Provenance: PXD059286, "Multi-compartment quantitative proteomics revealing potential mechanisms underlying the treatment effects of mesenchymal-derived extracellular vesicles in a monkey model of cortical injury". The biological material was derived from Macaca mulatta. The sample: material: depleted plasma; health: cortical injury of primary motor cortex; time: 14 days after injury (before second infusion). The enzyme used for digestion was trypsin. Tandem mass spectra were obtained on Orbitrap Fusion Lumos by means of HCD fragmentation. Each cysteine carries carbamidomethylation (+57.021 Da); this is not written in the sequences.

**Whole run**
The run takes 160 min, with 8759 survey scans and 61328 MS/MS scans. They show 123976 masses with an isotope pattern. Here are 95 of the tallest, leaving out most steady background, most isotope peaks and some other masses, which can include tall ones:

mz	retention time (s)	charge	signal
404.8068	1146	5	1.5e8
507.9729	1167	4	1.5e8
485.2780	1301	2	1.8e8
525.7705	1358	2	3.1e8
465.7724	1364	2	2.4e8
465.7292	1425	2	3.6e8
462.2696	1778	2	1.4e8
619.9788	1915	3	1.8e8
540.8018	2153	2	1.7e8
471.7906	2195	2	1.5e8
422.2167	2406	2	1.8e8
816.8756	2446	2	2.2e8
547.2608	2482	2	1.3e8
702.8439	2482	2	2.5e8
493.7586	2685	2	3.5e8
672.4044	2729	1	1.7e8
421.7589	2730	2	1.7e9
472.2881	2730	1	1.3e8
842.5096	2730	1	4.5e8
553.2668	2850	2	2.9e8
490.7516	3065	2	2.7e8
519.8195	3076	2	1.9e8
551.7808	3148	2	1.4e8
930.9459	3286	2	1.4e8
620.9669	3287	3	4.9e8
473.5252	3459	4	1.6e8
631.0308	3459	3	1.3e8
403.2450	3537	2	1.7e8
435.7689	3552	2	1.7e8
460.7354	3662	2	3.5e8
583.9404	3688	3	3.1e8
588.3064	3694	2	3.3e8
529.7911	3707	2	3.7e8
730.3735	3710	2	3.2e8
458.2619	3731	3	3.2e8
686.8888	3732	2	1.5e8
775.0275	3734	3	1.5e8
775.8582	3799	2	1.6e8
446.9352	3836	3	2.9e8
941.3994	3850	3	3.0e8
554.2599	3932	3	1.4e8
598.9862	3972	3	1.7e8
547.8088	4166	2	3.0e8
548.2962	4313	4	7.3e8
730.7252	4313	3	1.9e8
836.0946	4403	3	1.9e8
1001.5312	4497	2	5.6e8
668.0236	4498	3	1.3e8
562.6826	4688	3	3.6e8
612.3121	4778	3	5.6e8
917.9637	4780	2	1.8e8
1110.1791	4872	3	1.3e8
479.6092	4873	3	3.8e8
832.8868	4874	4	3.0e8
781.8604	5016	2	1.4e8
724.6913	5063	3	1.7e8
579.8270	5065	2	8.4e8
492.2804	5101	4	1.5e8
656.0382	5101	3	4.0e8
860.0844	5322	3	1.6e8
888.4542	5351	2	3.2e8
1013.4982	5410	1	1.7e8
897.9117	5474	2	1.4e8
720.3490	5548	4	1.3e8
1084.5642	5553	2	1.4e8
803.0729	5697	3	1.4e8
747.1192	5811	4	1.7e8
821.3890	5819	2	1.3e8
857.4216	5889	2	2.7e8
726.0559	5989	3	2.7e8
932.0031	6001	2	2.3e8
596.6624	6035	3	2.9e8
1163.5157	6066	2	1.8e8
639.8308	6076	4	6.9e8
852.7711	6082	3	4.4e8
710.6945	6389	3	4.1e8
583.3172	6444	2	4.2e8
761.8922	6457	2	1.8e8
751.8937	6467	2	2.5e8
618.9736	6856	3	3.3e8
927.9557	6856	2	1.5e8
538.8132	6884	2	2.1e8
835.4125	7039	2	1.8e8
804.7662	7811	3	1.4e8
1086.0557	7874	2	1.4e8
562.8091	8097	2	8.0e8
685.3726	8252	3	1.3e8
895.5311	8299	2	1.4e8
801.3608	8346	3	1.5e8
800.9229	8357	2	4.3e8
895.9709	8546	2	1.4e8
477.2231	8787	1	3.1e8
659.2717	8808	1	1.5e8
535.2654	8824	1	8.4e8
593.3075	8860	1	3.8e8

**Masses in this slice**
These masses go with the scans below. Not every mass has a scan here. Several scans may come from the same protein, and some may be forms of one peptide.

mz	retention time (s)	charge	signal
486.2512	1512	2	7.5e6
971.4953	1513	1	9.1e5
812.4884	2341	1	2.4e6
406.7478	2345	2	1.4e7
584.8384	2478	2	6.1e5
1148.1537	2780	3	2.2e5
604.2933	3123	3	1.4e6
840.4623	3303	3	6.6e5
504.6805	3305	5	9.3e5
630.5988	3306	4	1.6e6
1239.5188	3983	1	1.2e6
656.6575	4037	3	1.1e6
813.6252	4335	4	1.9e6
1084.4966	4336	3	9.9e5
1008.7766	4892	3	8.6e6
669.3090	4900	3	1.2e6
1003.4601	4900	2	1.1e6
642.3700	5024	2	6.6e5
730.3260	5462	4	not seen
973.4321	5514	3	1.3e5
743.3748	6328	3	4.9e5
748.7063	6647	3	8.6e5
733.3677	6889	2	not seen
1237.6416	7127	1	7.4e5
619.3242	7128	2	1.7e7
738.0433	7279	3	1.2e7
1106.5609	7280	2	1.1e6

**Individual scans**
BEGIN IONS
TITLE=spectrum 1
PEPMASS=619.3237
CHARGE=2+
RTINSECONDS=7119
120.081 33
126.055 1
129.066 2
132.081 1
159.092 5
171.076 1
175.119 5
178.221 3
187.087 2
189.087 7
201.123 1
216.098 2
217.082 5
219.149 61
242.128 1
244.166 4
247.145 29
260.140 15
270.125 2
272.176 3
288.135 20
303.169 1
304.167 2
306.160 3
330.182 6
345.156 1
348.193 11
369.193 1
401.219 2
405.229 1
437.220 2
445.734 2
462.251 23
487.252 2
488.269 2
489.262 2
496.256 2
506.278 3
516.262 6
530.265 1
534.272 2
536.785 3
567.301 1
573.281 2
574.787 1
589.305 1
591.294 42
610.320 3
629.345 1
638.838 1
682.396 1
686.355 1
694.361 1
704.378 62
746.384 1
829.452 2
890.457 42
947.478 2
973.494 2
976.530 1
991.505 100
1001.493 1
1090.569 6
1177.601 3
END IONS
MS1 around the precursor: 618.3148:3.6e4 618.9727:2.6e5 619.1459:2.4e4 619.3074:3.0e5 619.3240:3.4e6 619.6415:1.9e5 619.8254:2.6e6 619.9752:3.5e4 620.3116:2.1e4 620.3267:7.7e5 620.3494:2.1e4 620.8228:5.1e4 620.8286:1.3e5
Annotation: 120.08 [immonium F] | 159.09 [immonium W] | 175.12 [y1] | 201.12 [int. VT] | 219.15 [a2] | 247.15 [b2] | 260.14 [int. TW-28] | 270.13 [int. TW-18] | 288.14 [int. TW] | 306.16 [y2] | 330.18 [b3-18] | 348.19 [b3] | 401.22 [int. TWI] | 405.23 [y3] | 437.22 [y7-17^2+] | 445.73 [y7^2+] | 462.25 [y4] | 487.25 [y8-18^2+] | 496.26 [y8^2+] | 506.28 [a4] | 516.26 [b4-18] | 530.27 [int. TWIE] | 534.27 [b4] | 536.79 [y9-18^2+] | 573.28 [y5-18] | 591.29 [y5] | 610.32 [p-18^2+] | 629.35 [b5-18] | 704.38 [y6] | 890.46 [y7] | 973.49 [y8-18] | 991.51 [y8] | 1090.57 [y9]
Proposed peptide: FVTWIEGVMR
Reliability: high
Protein: Plasminogen (PLG, P12545) (or a close relative)

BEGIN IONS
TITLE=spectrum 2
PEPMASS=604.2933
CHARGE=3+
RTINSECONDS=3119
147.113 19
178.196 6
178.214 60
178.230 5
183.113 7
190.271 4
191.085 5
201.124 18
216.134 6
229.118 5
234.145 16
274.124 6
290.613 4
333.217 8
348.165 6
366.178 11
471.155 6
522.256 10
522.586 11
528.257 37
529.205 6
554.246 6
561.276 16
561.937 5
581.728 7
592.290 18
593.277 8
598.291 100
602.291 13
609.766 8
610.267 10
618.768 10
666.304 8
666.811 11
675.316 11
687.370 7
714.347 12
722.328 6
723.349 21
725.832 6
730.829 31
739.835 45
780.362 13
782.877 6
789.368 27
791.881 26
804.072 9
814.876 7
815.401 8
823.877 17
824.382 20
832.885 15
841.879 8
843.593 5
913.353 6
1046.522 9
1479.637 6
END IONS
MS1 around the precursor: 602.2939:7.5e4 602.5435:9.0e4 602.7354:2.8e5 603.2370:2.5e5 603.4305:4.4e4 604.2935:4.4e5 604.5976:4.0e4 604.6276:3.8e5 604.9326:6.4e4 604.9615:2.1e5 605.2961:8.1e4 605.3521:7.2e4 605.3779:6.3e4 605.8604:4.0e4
Annotation: 147.11 [y1] | 201.12 [a2] | 216.13 [y2-18] | 229.12 [b2] | 234.15 [y2] | 333.22 [y3] | 348.17 [b3-18] | 366.18 [b3] | 528.26 [y13^3+] | 554.25 [b9^2+] | 561.28 [y14^3+] | 598.29 [p-18^3+] | 609.77 [b10-18^2+] | 610.27 [b10-17^2+] | 618.77 [b10^2+] | 666.30 [b11-18^2+] | 666.81 [y11^2+] | 675.32 [b11^2+] | 714.35 [y12-18^2+] | 723.35 [y12^2+] | 730.83 [b12-18^2+] | 739.84 [b12^2+] | 780.36 [b13-18^2+] | 782.88 [y13-18^2+] | 789.37 [b13^2+] | 791.88 [y13^2+] | 823.88 [b14-18^2+] | 824.38 [b14-17^2+] | 832.89 [b14^2+]
Proposed peptide: EVHLEPHVQEIEVSK with a calcium ion in place of two protons (+37.947 Da) (unlocalised)
Reliability: fairly high
Protein: Plasminogen (PLG, P12545)

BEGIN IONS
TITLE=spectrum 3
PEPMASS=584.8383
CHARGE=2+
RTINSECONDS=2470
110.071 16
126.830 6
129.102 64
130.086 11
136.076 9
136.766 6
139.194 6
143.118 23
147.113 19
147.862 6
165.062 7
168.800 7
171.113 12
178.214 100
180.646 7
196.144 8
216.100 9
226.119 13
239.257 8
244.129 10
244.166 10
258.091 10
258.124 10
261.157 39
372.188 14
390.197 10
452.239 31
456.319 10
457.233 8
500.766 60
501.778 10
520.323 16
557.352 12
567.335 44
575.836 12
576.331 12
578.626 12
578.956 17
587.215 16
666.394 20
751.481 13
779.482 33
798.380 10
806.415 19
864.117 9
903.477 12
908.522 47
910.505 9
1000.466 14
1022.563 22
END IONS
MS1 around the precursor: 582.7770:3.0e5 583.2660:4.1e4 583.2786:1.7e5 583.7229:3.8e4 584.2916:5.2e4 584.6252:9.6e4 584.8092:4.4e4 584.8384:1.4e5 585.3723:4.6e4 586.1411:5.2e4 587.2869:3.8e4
Annotation: 129.10 [y1-18] | 130.09 [y1-17] | 147.11 [y1] | 244.13 [y2-17] | 261.16 [y2] | 372.19 [y3-18] | 390.20 [y3] | 520.32 [y9^2+] | 575.84 [p-18^2+] | 576.33 [p-17^2+] | 666.39 [b6] | 751.48 [a7] | 779.48 [b7] | 908.52 [b8] | 1022.56 [b9]
Proposed peptide: EARLPVIENK
Reliability: high
Protein: Plasminogen (PLG, P12545)

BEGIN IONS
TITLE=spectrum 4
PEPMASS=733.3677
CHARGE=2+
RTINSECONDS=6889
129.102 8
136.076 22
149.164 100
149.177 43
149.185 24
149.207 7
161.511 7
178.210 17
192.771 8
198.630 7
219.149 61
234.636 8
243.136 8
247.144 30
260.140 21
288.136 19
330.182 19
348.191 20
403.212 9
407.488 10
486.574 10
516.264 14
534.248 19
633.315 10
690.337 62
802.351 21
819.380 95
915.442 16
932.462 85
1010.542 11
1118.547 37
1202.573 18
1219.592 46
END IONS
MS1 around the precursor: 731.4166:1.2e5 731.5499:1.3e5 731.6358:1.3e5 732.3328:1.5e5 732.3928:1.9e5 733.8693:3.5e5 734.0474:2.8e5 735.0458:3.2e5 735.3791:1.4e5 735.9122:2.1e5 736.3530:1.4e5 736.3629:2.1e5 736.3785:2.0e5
Against scan 1, this peptide measures about 228.09 Da heavier. The peaks in common include that scan's b2 and b3. Shifted by that mass: scan 1's y2 to 534.25 (y4 here), y3 to 633.32 (y5 here), y4 to 690.34 (y6 here), y5 to 819.38 (y7 here), y6 to 932.46 (y8 here).
Annotation: 219.15 [a2] | 243.14 [int. IE] | 247.14 [b2] | 260.14 [int. TW-28] | 288.14 [int. TW] | 330.18 [b3-18] | 348.19 [b3] | 516.26 [b4-18] | 534.25 [y4] | 633.32 [y5] | 690.34 [y6] | 802.35 [y7-17] | 819.38 [y7] | 915.44 [y8-17] | 932.46 [y8] | 1118.55 [y9] | 1202.57 [y10-17] | 1219.59 [y10]
Proposed peptide: FVTWIEGVMRNN
Reliability: high
Protein: Plasminogen (PLG, P12545) (or a close relative)

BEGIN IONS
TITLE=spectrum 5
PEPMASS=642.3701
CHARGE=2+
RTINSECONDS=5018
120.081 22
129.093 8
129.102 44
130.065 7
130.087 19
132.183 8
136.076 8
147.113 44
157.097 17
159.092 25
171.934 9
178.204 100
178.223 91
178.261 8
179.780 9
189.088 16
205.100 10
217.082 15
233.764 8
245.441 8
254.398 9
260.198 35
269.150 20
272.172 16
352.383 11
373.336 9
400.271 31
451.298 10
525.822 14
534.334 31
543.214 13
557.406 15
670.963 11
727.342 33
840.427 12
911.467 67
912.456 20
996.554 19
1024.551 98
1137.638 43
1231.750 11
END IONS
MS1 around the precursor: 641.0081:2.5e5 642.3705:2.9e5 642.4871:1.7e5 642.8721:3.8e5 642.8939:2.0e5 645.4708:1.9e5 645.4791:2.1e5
Annotation: 129.10 [y1-18] | 130.09 [y1-17] | 147.11 [y1] | 189.09 [a2] | 217.08 [b2] | 260.20 [y2] | 525.82 [y10-17^2+] | 534.33 [y10^2+] | 557.41 [y5] | 727.34 [b7] | 840.43 [b8] | 911.47 [b9] | 996.55 [a10] | 1024.55 [b10] | 1137.64 [b11]
Proposed peptide: SEPARADIALLK
Reliability: high
Protein: Plasminogen (PLG, P12545)

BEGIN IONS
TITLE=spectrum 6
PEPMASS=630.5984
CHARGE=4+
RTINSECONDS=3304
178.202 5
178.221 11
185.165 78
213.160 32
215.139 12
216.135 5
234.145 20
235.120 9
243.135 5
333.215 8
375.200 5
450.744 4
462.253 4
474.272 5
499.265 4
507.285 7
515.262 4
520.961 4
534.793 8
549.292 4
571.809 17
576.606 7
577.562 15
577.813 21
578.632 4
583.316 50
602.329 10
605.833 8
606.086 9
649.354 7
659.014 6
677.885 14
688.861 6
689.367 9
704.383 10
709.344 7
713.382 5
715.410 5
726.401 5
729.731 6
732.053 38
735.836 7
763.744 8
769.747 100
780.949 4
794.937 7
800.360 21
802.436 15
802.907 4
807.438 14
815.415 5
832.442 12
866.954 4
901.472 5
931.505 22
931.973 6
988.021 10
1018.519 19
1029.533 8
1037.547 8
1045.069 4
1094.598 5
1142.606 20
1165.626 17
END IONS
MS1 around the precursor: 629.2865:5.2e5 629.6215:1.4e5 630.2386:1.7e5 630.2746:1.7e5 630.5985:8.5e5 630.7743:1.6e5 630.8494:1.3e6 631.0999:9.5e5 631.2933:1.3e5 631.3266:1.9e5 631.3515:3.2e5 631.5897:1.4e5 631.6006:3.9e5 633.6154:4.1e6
Annotation: 185.17 [a2] | 213.16 [b2] | 216.14 [y2-18] | 234.15 [y2] | 235.12 [int. PH] | 333.22 [y3] | 462.25 [y4] | 534.79 [y9^2+] | 549.29 [y19^4+] | 577.56 [y20^4+] | 577.81 [y20^4+ M+1] | 583.32 [y10^2+] | 605.83 [y21^4+] | 606.09 [y21^4+ M+1] | 677.89 [b12^2+] | 689.37 [y17^3+] | 704.38 [y6] | 729.73 [b19^3+] | 732.05 [y19^3+] | 769.75 [y20^3+] | 794.94 [b14^2+] | 807.44 [y21^3+] | 815.42 [y7-17] | 832.44 [y7] | 931.51 [y8] | 1165.63 [y10]
Proposed peptide: VILGAHREVHLEPHVQEIEVSK
Reliability: high
Protein: Plasminogen (PLG, P12545)
Looks chimeric with: ELSESLQVAER (2+), giving 243.14 [b2] | 375.20 [y3] | 474.27 [y4] | 602.33 [y5] | 715.41 [y6] | 1018.52 [y9]

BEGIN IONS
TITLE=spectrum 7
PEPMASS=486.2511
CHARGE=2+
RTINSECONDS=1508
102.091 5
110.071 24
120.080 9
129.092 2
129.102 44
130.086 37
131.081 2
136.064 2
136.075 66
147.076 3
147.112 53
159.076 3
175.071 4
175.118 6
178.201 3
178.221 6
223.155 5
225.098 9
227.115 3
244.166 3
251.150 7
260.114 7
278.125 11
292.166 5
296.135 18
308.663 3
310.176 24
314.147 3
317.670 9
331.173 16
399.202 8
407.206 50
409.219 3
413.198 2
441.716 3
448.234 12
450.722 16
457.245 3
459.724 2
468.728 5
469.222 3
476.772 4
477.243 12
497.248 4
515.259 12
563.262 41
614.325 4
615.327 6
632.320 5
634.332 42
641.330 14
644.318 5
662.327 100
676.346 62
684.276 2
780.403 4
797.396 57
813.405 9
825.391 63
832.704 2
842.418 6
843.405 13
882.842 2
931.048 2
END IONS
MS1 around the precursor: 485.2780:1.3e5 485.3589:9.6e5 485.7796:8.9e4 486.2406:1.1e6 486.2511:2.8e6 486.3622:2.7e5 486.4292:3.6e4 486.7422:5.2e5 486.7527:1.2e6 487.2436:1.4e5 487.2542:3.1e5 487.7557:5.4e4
Annotation: 120.08 [immonium F] | 129.10 [y1-18] | 130.09 [y1-17] | 136.08 [immonium Y] | 147.08 [a2] | 147.11 [y1] | 175.07 [b2] | 292.17 [y2-18] | 310.18 [y2] | 314.15 [b3-17] | 331.17 [b3] | 413.20 [b7^2+] | 457.25 [y3] | 477.24 [p-18^2+] | 497.25 [b5-18] | 515.26 [b5] | 634.33 [a6] | 641.33 [y5] | 644.32 [b6-18] | 662.33 [b6] | 780.40 [y6-17] | 797.40 [a7] | 825.39 [b7]
Proposed peptide: SSRPSFYK
Reliability: high
Protein: Plasminogen (PLG, P12545)
Looks chimeric with: ASHLDCIR (2+), giving 159.08 [b2] | 175.12 [y1] | 296.14 [b3] | 409.22 [b4] | 448.23 [y3] | 563.26 [y4] | 676.35 [y5] | 684.28 [b6] | 813.41 [y6]

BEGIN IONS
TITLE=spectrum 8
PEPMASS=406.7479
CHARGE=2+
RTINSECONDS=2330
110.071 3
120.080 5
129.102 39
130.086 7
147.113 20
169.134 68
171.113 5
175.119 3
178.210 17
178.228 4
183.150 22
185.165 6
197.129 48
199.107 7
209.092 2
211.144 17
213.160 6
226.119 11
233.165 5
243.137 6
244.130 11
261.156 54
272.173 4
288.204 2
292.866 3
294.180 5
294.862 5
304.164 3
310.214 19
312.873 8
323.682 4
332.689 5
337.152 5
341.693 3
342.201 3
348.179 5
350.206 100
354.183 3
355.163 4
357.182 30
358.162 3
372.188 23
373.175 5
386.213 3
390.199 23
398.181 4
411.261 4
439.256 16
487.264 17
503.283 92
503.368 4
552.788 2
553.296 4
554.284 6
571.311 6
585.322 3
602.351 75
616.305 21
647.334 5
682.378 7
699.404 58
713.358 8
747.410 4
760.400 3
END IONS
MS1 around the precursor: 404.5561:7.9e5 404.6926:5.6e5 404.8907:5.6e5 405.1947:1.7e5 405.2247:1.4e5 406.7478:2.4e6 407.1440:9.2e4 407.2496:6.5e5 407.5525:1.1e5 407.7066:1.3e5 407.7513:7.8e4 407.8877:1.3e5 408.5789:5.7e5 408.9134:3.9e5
Against scan 3, this peptide measures about 356.18 Da lighter. Shared peaks include scan 3's y1, y2 and y3. Shifted by that mass: scan 3's b6 to 310.21 (b3 here).
Annotation: 129.10 [y1-18] | 130.09 [y1-17] | 147.11 [y1] | 169.13 [int. PV-28] | 183.15 [a2] | 185.17 [int. VI-28] | 197.13 [int. PV] | 211.14 [b2] | 213.16 [int. VI] | 243.14 [y4-18^2+] | 244.13 [y2-17] | 261.16 [y2] | 310.21 [b3] | 341.69 [y6-17^2+] | 342.20 [int. VIE] | 350.21 [y6^2+] | 372.19 [y3-18] | 373.18 [y3-17] | 390.20 [y3] | 439.26 [int. PVIE] | 503.28 [y4] | 553.30 [int. PVIEN] | 585.32 [y5-17] | 602.35 [y5] | 682.38 [y6-17] | 699.40 [y6]
Proposed peptide: LPVIENK
Reliability: high
Protein: Plasminogen (PLG, P12545)

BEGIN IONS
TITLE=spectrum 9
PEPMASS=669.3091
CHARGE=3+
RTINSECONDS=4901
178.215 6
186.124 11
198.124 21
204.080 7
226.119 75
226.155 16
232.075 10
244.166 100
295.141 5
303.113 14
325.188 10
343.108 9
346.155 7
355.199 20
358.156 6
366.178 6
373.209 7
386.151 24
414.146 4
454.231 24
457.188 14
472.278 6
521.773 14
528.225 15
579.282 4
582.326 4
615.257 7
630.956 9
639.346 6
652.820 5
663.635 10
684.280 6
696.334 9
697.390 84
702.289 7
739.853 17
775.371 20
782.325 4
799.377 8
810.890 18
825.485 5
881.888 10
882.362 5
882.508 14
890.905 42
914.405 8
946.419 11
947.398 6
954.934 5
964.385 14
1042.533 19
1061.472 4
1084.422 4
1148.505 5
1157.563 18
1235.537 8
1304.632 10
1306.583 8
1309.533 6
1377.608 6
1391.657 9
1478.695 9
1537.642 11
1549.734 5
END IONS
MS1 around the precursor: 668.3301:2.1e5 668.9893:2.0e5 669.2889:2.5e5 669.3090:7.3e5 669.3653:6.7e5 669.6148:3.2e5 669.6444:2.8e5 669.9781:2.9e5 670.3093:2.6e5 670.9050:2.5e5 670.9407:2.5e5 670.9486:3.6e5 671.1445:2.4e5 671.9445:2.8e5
Annotation: 186.12 [int. GK] | 198.12 [a2] | 204.08 [int. CA-28] | 226.12 [b2] | 226.16 [y2-18] | 232.08 [int. CA] | 244.17 [y2] | 303.11 [int. CAA] | 325.19 [int. PQV] | 346.16 [int. CGK] | 355.20 [y3-18] | 358.16 [a3] | 373.21 [y3] | 386.15 [b3] | 454.23 [int. PQVE] | 457.19 [b4] | 472.28 [y4] | 521.77 [y9^2+] | 528.23 [b5] | 579.28 [y10^2+] | 582.33 [y5-18] | 615.26 [b6] | 652.82 [y11^2+] | 663.64 [p-17^3+] | 684.28 [b7-18] | 696.33 [y12^2+] | 697.39 [y6] | 702.29 [b7] | 739.85 [y13^2+] | 775.37 [y14^2+] | 810.89 [y15^2+] | 825.49 [y7] | 881.89 [b16^2+] | 882.51 [y8] | 890.91 [y16^2+] | 946.42 [y17-17^2+] | 954.93 [y17^2+] | 964.39 [b9] | 1042.53 [y9] | 1157.56 [y10] | 1304.63 [y11] | 1309.53 [b12] | 1391.66 [y12] | 1478.70 [y13] | 1549.73 [y14]
Proposed peptide: PQCAASSFDCGKPQVEPK
Reliability: high
Protein: Plasminogen (PLG, P12545)

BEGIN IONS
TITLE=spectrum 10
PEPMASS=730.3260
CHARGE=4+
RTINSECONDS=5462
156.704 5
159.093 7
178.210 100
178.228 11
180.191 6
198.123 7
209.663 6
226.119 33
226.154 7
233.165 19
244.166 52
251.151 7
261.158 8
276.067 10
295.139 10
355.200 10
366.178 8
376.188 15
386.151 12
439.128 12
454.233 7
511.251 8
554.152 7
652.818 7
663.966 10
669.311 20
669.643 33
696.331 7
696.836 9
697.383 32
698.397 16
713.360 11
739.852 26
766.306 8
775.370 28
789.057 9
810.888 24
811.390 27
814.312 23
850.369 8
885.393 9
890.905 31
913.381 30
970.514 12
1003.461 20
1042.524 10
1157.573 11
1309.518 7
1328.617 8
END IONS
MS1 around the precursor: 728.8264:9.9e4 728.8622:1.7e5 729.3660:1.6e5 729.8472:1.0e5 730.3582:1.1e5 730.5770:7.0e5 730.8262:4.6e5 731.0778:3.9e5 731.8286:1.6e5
Against scan 9, the neutral mass is about 912.37 Da heavier. Shared peaks include that scan's y9, y10, y11^2+, y12^2+, y13^2+, y14^2+, y15^2+ and y16^2+.
Annotation: 198.12 [int. PQ-28] | 226.12 [int. PQ] | 226.15 [y2-18] | 233.17 [a2] | 244.17 [y2] | 261.16 [b2] | 276.07 [int. CD] | 355.20 [y3-18] | 376.19 [b3] | 386.15 [int. PQC] | 439.13 [int. DYC] | 454.23 [int. PQVE] | 554.15 [int. DYCD] | 652.82 [y11^2+] | 669.31 [y18^3+] | 669.64 [y18^3+ M+1] | 696.33 [y12^2+] | 696.84 [y12^2+ M+1] | 697.38 [y6] | 739.85 [y13^2+] | 775.37 [y14^2+] | 810.89 [y15^2+] | 811.39 [y15^2+ M+1] | 814.31 [b6] | 890.91 [y16^2+] | 913.38 [b7] | 1003.46 [y18^2+] | 1042.52 [y9] | 1157.57 [y10]
Proposed peptide: LFDYCDVPQCAASSFDCGKPQVEPK
Reliability: high
Protein: Plasminogen (PLG, P12545)

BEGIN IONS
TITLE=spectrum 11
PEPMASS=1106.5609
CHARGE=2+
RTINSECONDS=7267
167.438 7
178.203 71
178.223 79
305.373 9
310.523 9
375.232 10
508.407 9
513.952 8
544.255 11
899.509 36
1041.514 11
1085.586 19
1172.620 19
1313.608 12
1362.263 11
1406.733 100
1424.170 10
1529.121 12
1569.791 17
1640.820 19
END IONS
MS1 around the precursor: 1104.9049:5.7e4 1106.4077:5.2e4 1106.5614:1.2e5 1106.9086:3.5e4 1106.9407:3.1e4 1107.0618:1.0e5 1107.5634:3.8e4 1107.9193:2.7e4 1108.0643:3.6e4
Annotation: 375.23 [y3] | 899.51 [y7] | 1085.59 [y8] | 1172.62 [y9] | 1313.61 [b12] | 1406.73 [y11] | 1569.79 [y12] | 1640.82 [y13]
Proposed peptide: VVGGCVAYPHSWPWQISLR
Reliability: fairly high
Protein: Plasminogen (PLG, P12545)

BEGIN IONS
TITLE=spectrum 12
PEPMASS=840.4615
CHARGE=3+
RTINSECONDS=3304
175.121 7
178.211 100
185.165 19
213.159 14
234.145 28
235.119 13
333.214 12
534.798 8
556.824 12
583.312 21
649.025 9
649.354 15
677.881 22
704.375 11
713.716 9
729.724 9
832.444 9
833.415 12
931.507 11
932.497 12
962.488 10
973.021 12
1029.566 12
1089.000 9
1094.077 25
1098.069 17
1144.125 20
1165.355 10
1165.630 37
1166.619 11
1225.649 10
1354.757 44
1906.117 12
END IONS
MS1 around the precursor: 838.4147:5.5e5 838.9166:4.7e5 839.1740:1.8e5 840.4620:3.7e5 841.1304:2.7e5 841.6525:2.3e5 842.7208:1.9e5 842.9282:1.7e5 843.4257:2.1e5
Same neutral mass as scan 6, in a different charge state and at about the same time. Recurring here: scan 6's b12^2+, y2, y3, y6, y7, y8, y10 and y10^2+.
Annotation: 185.17 [a2] | 213.16 [b2] | 234.15 [y2] | 235.12 [int. PH] | 333.21 [y3] | 556.82 [b10^2+] | 583.31 [y10^2+] | 677.88 [b12^2+] | 704.38 [y6] | 832.44 [y7] | 931.51 [y8] | 973.02 [b17^2+] | 1029.57 [b18^2+] | 1094.08 [b19^2+] | 1165.63 [y10] | 1354.76 [b12]
Proposed peptide: VILGAHREVHLEPHVQEIEVSK
Reliability: high
Protein: Plasminogen (PLG, P12545)

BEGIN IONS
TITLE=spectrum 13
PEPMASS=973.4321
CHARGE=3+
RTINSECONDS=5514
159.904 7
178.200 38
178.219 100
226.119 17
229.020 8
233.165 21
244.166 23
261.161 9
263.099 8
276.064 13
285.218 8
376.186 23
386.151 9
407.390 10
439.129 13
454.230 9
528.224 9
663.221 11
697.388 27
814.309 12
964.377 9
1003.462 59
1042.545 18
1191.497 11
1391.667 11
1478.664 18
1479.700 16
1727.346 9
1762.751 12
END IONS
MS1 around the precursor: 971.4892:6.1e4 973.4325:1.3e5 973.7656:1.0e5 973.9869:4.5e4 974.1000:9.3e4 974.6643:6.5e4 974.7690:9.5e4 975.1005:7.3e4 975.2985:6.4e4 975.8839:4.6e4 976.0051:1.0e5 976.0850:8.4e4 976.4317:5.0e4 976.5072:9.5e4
Same neutral mass as scan 10, in a different charge state. Shared peaks include scan 10's b2, b3, b6, y2, y6, y9 and y18^2+.
Annotation: 233.17 [a2] | 244.17 [y2] | 261.16 [b2] | 376.19 [b3] | 386.15 [int. PQC] | 439.13 [int. DYC] | 454.23 [int. PQVE] | 528.22 [int. PQCAA] | 697.39 [y6] | 814.31 [b6] | 1003.46 [y18^2+] | 1042.55 [y9] | 1391.67 [y12]
Proposed peptide: LFDYCDVPQCAASSFDCGKPQVEPK
Reliability: fairly high
Protein: Plasminogen (PLG, P12545)

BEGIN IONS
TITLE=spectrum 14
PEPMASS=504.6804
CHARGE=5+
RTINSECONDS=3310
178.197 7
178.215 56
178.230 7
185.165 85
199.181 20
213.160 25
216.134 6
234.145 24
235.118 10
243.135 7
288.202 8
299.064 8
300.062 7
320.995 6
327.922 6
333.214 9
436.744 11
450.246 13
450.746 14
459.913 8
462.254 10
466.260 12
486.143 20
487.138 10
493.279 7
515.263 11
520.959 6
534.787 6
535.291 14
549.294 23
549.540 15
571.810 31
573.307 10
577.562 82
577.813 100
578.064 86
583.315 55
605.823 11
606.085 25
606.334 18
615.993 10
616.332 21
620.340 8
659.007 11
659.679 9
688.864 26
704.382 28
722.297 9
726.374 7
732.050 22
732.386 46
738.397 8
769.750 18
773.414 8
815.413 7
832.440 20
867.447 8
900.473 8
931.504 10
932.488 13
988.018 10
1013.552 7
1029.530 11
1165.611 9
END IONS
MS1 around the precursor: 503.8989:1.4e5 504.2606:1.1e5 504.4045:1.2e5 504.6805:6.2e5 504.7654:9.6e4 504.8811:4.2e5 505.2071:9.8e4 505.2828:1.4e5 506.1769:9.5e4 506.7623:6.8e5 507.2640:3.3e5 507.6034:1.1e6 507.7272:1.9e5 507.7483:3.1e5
The same neutral mass as scan 6, at another charge and at about the same time. Shared peaks include scan 6's y6, y7, y8, y9^2+, y10, y10^2+, y19^3+ and y20^3+.
Annotation: 185.17 [a2] | 213.16 [b2] | 216.13 [y2-18] | 234.15 [y2] | 333.21 [y3] | 462.25 [y4] | 466.26 [y8^2+] | 534.79 [y9^2+] | 583.32 [y10^2+] | 704.38 [y6] | 732.05 [y19^3+] | 732.39 [y19^3+ M+1] | 769.75 [y20^3+] | 815.41 [y7-17] | 832.44 [y7] | 931.50 [y8] | 1165.61 [y10]
Proposed peptide: VILGAHREVHLEPHVQEIEVSK
Reliability: fairly high
Protein: Plasminogen (PLG, P12545)

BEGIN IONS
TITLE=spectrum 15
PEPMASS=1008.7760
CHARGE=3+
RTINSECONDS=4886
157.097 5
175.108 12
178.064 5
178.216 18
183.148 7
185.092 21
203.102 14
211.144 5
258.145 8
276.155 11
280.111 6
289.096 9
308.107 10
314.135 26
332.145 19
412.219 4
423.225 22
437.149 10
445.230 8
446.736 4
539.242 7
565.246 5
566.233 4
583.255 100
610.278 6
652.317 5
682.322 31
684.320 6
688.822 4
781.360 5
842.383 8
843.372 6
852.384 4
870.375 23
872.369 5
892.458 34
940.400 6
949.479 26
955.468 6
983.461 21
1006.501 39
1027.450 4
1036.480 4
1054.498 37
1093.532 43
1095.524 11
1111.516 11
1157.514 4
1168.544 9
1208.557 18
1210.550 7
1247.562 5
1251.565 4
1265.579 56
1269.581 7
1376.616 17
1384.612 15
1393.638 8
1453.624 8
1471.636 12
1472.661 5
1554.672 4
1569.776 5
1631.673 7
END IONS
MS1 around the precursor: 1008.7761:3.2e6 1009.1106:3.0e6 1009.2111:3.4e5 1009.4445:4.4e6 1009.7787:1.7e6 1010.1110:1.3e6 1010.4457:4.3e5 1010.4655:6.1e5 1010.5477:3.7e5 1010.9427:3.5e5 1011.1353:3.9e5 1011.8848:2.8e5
Annotation: 175.11 [a2] | 183.15 [int. PL-28] | 185.09 [b2-18] | 203.10 [b2] | 211.14 [int. PL] | 258.15 [y2-18] | 276.16 [y2] | 280.11 [int. CF-28] | 289.10 [int. CQ] | 308.11 [int. CF] | 314.14 [b3-18] | 332.15 [b3] | 423.23 [y3] | 437.15 [int. CFE] | 445.23 [b4] | 446.74 [y7^2+] | 565.25 [y4-18] | 566.23 [y4-17] | 583.26 [y4] | 682.32 [y5] | 842.38 [a8] | 870.38 [b8] | 892.46 [y7] | 949.48 [y8] | 955.47 [a9] | 983.46 [b9] | 1006.50 [y9] | 1036.48 [b10-18] | 1054.50 [b10] | 1093.53 [y10] | 1111.52 [b11] | 1168.54 [b12] | 1208.56 [y11] | 1247.56 [y12-18] | 1251.57 [b13-18] | 1265.58 [y12] | 1269.58 [b13] | 1376.62 [y13-17] | 1384.61 [b14] | 1393.64 [y13] | 1453.62 [b15-18] | 1471.64 [b15] | 1631.67 [b16]
Proposed peptide: TTELCAGHLAGGTDSCQGDSGGPLVCFEK
Reliability: high
Protein: Plasminogen (PLG, P12545)

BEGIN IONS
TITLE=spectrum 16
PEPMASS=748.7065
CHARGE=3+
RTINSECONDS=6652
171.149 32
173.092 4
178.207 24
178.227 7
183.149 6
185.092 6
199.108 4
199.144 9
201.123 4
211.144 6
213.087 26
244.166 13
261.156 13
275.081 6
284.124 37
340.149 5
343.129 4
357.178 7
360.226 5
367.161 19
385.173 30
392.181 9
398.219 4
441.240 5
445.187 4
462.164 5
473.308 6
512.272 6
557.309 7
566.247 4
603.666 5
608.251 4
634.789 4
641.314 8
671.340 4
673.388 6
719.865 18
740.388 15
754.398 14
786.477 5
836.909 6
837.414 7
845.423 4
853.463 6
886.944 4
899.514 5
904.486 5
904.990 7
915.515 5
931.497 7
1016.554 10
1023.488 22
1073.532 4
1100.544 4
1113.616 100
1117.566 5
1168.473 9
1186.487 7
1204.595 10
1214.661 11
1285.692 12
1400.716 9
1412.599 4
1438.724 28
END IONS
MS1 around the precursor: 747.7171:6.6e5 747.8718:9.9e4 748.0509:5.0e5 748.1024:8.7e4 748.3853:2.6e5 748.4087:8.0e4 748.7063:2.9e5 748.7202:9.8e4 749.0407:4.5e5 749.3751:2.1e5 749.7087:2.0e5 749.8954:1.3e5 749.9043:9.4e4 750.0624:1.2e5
Annotation: 171.15 [a2] | 199.14 [b2] | 275.08 [int. GGC] | 671.34 [y10^2+] | 719.87 [y11^2+] | 836.91 [y13^2+] | 837.41 [y13^2+ M+1] | 931.50 [y7] | 1023.49 [y17^2+] | 1100.54 [y8-17] | 1117.57 [y8] | 1438.72 [y11]
Proposed peptide: VVGGCVAYPHSWPW(+31.99)QISLR
Reliability: very low
Other possibilities: VVGGCVAYPHSW(+31.99)PWQISLR (very low)
Localization is not certain.
Protein: Plasminogen (PLG, P12545), if the peptide is right

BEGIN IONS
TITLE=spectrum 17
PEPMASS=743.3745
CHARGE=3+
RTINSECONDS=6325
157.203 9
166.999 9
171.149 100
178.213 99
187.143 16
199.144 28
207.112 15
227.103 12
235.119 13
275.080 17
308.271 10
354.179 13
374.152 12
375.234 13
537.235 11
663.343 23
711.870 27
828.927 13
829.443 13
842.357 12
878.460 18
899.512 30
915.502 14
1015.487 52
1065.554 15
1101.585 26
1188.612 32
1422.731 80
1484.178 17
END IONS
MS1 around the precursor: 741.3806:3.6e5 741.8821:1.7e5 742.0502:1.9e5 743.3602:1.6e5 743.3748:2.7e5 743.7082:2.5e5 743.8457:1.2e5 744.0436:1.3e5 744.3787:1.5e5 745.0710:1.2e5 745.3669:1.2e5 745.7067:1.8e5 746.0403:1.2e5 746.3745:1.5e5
Annotation: 171.15 [a2] | 199.14 [b2] | 235.12 [int. PH] | 275.08 [int. GGC] | 374.15 [int. VGGC] | 375.23 [y3] | 663.34 [y10^2+] | 711.87 [y11^2+] | 828.93 [y13^2+] | 878.46 [y14^2+] | 899.51 [y7] | 1015.49 [y17^2+] | 1101.59 [y8] | 1188.61 [y9] | 1422.73 [y11]
Proposed peptide: VVGGCVAYPHSW(+15.99)PWQISLR
Reliability: low
Other possibilities: VVGGCVAYPHSWPW(+15.99)QISLR (very low)
Localization is not certain.
Protein: Plasminogen (PLG, P12545), if the peptide is right

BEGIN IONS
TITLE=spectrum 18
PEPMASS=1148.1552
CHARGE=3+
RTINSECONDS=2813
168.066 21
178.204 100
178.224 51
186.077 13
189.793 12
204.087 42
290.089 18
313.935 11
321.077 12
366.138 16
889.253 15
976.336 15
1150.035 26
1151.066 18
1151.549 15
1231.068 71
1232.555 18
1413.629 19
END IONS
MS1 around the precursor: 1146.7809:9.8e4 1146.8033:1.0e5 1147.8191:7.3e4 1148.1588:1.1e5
Annotation: none made
Proposed peptide: not identified

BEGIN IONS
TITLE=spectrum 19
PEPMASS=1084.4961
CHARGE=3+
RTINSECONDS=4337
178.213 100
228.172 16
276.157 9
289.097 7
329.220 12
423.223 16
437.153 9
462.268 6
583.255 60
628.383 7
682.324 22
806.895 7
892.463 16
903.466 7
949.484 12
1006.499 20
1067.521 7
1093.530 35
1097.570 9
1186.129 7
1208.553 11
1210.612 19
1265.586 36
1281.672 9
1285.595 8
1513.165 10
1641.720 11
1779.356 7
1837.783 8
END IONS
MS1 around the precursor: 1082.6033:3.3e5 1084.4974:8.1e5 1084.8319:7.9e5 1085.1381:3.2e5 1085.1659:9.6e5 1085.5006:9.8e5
Compared with scan 15, the neutral mass is about 227.16 Da heavier. Recurring here: that scan's y4, y5, y7, y8, y9, y10, y11 and y12. Moved by the same mass: scan 15's b9 to 1210.61 (b11 here), b10 to 1281.67 (b12 here).
Annotation: 228.17 [b2] | 276.16 [y2] | 289.10 [int. CQ] | 329.22 [b3] | 423.22 [y3] | 437.15 [int. CFE] | 583.26 [y4] | 682.32 [y5] | 892.46 [y7] | 903.47 [b8] | 949.48 [y8] | 1006.50 [y9] | 1093.53 [y10] | 1208.55 [y11] | 1210.61 [b11] | 1265.59 [y12] | 1281.67 [b12] | 1285.60 [b26^2+]
Proposed peptide: VKTTELCAGHLAGGTDSCQGDSGGPLVCFEK
Reliability: high
Protein: Plasminogen (PLG, P12545)

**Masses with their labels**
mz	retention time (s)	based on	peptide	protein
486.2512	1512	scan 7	SSRPSFYK	PLG
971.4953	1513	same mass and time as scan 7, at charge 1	SSRPSFYK	PLG
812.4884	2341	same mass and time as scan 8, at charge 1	LPVIENK	PLG
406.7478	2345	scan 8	LPVIENK	PLG
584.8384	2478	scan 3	EARLPVIENK	PLG
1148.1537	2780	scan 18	unknown	-
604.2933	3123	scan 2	EVHLEPHVQEIEVSK with a calcium ion in place of two protons (+37.947 Da); the site is not settled	PLG
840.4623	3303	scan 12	VILGAHREVHLEPHVQEIEVSK	PLG
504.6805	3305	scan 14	VILGAHREVHLEPHVQEIEVSK	PLG
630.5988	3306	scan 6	VILGAHREVHLEPHVQEIEVSK	PLG
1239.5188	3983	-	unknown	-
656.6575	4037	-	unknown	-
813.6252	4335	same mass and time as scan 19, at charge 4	VKTTELCAGHLAGGTDSCQGDSGGPLVCFEK	PLG
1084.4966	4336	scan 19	VKTTELCAGHLAGGTDSCQGDSGGPLVCFEK	PLG
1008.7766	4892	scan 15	TTELCAGHLAGGTDSCQGDSGGPLVCFEK	PLG
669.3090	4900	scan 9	PQCAASSFDCGKPQVEPK	PLG
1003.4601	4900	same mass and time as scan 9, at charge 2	PQCAASSFDCGKPQVEPK	PLG
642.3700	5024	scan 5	SEPARADIALLK	PLG
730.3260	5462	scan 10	LFDYCDVPQCAASSFDCGKPQVEPK	PLG
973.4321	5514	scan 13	LFDYCDVPQCAASSFDCGKPQVEPK	PLG
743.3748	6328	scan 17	VVGGCVAYPHSW(+15.99)PWQISLR (only a guess)	PLG, if the peptide is right
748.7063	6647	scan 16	VVGGCVAYPHSWPW(+31.99)QISLR (only a guess)	PLG, if the peptide is right
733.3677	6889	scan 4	FVTWIEGVMRNN	PLG (or a close relative)
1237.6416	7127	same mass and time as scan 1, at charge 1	FVTWIEGVMR	PLG (or a close relative)
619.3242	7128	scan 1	FVTWIEGVMR	PLG (or a close relative)
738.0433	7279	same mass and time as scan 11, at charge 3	VVGGCVAYPHSWPWQISLR	PLG
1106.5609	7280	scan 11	VVGGCVAYPHSWPWQISLR	PLG

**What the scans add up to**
- Scans 1, 2, 3, 4, 5, 6, 7, 8, 9, 10, 11, 12, 13, 14, 15 and 19: 13 peptides of Plasminogen (PLG, P12545). These scans cover residues 551-575, 581-599, 627-656, 659-670, 718-727, 739-769 and 799-810 of its 810 residues. 2 of the peptides could also come from a close relative. Scans 16 and 17 may belong here too.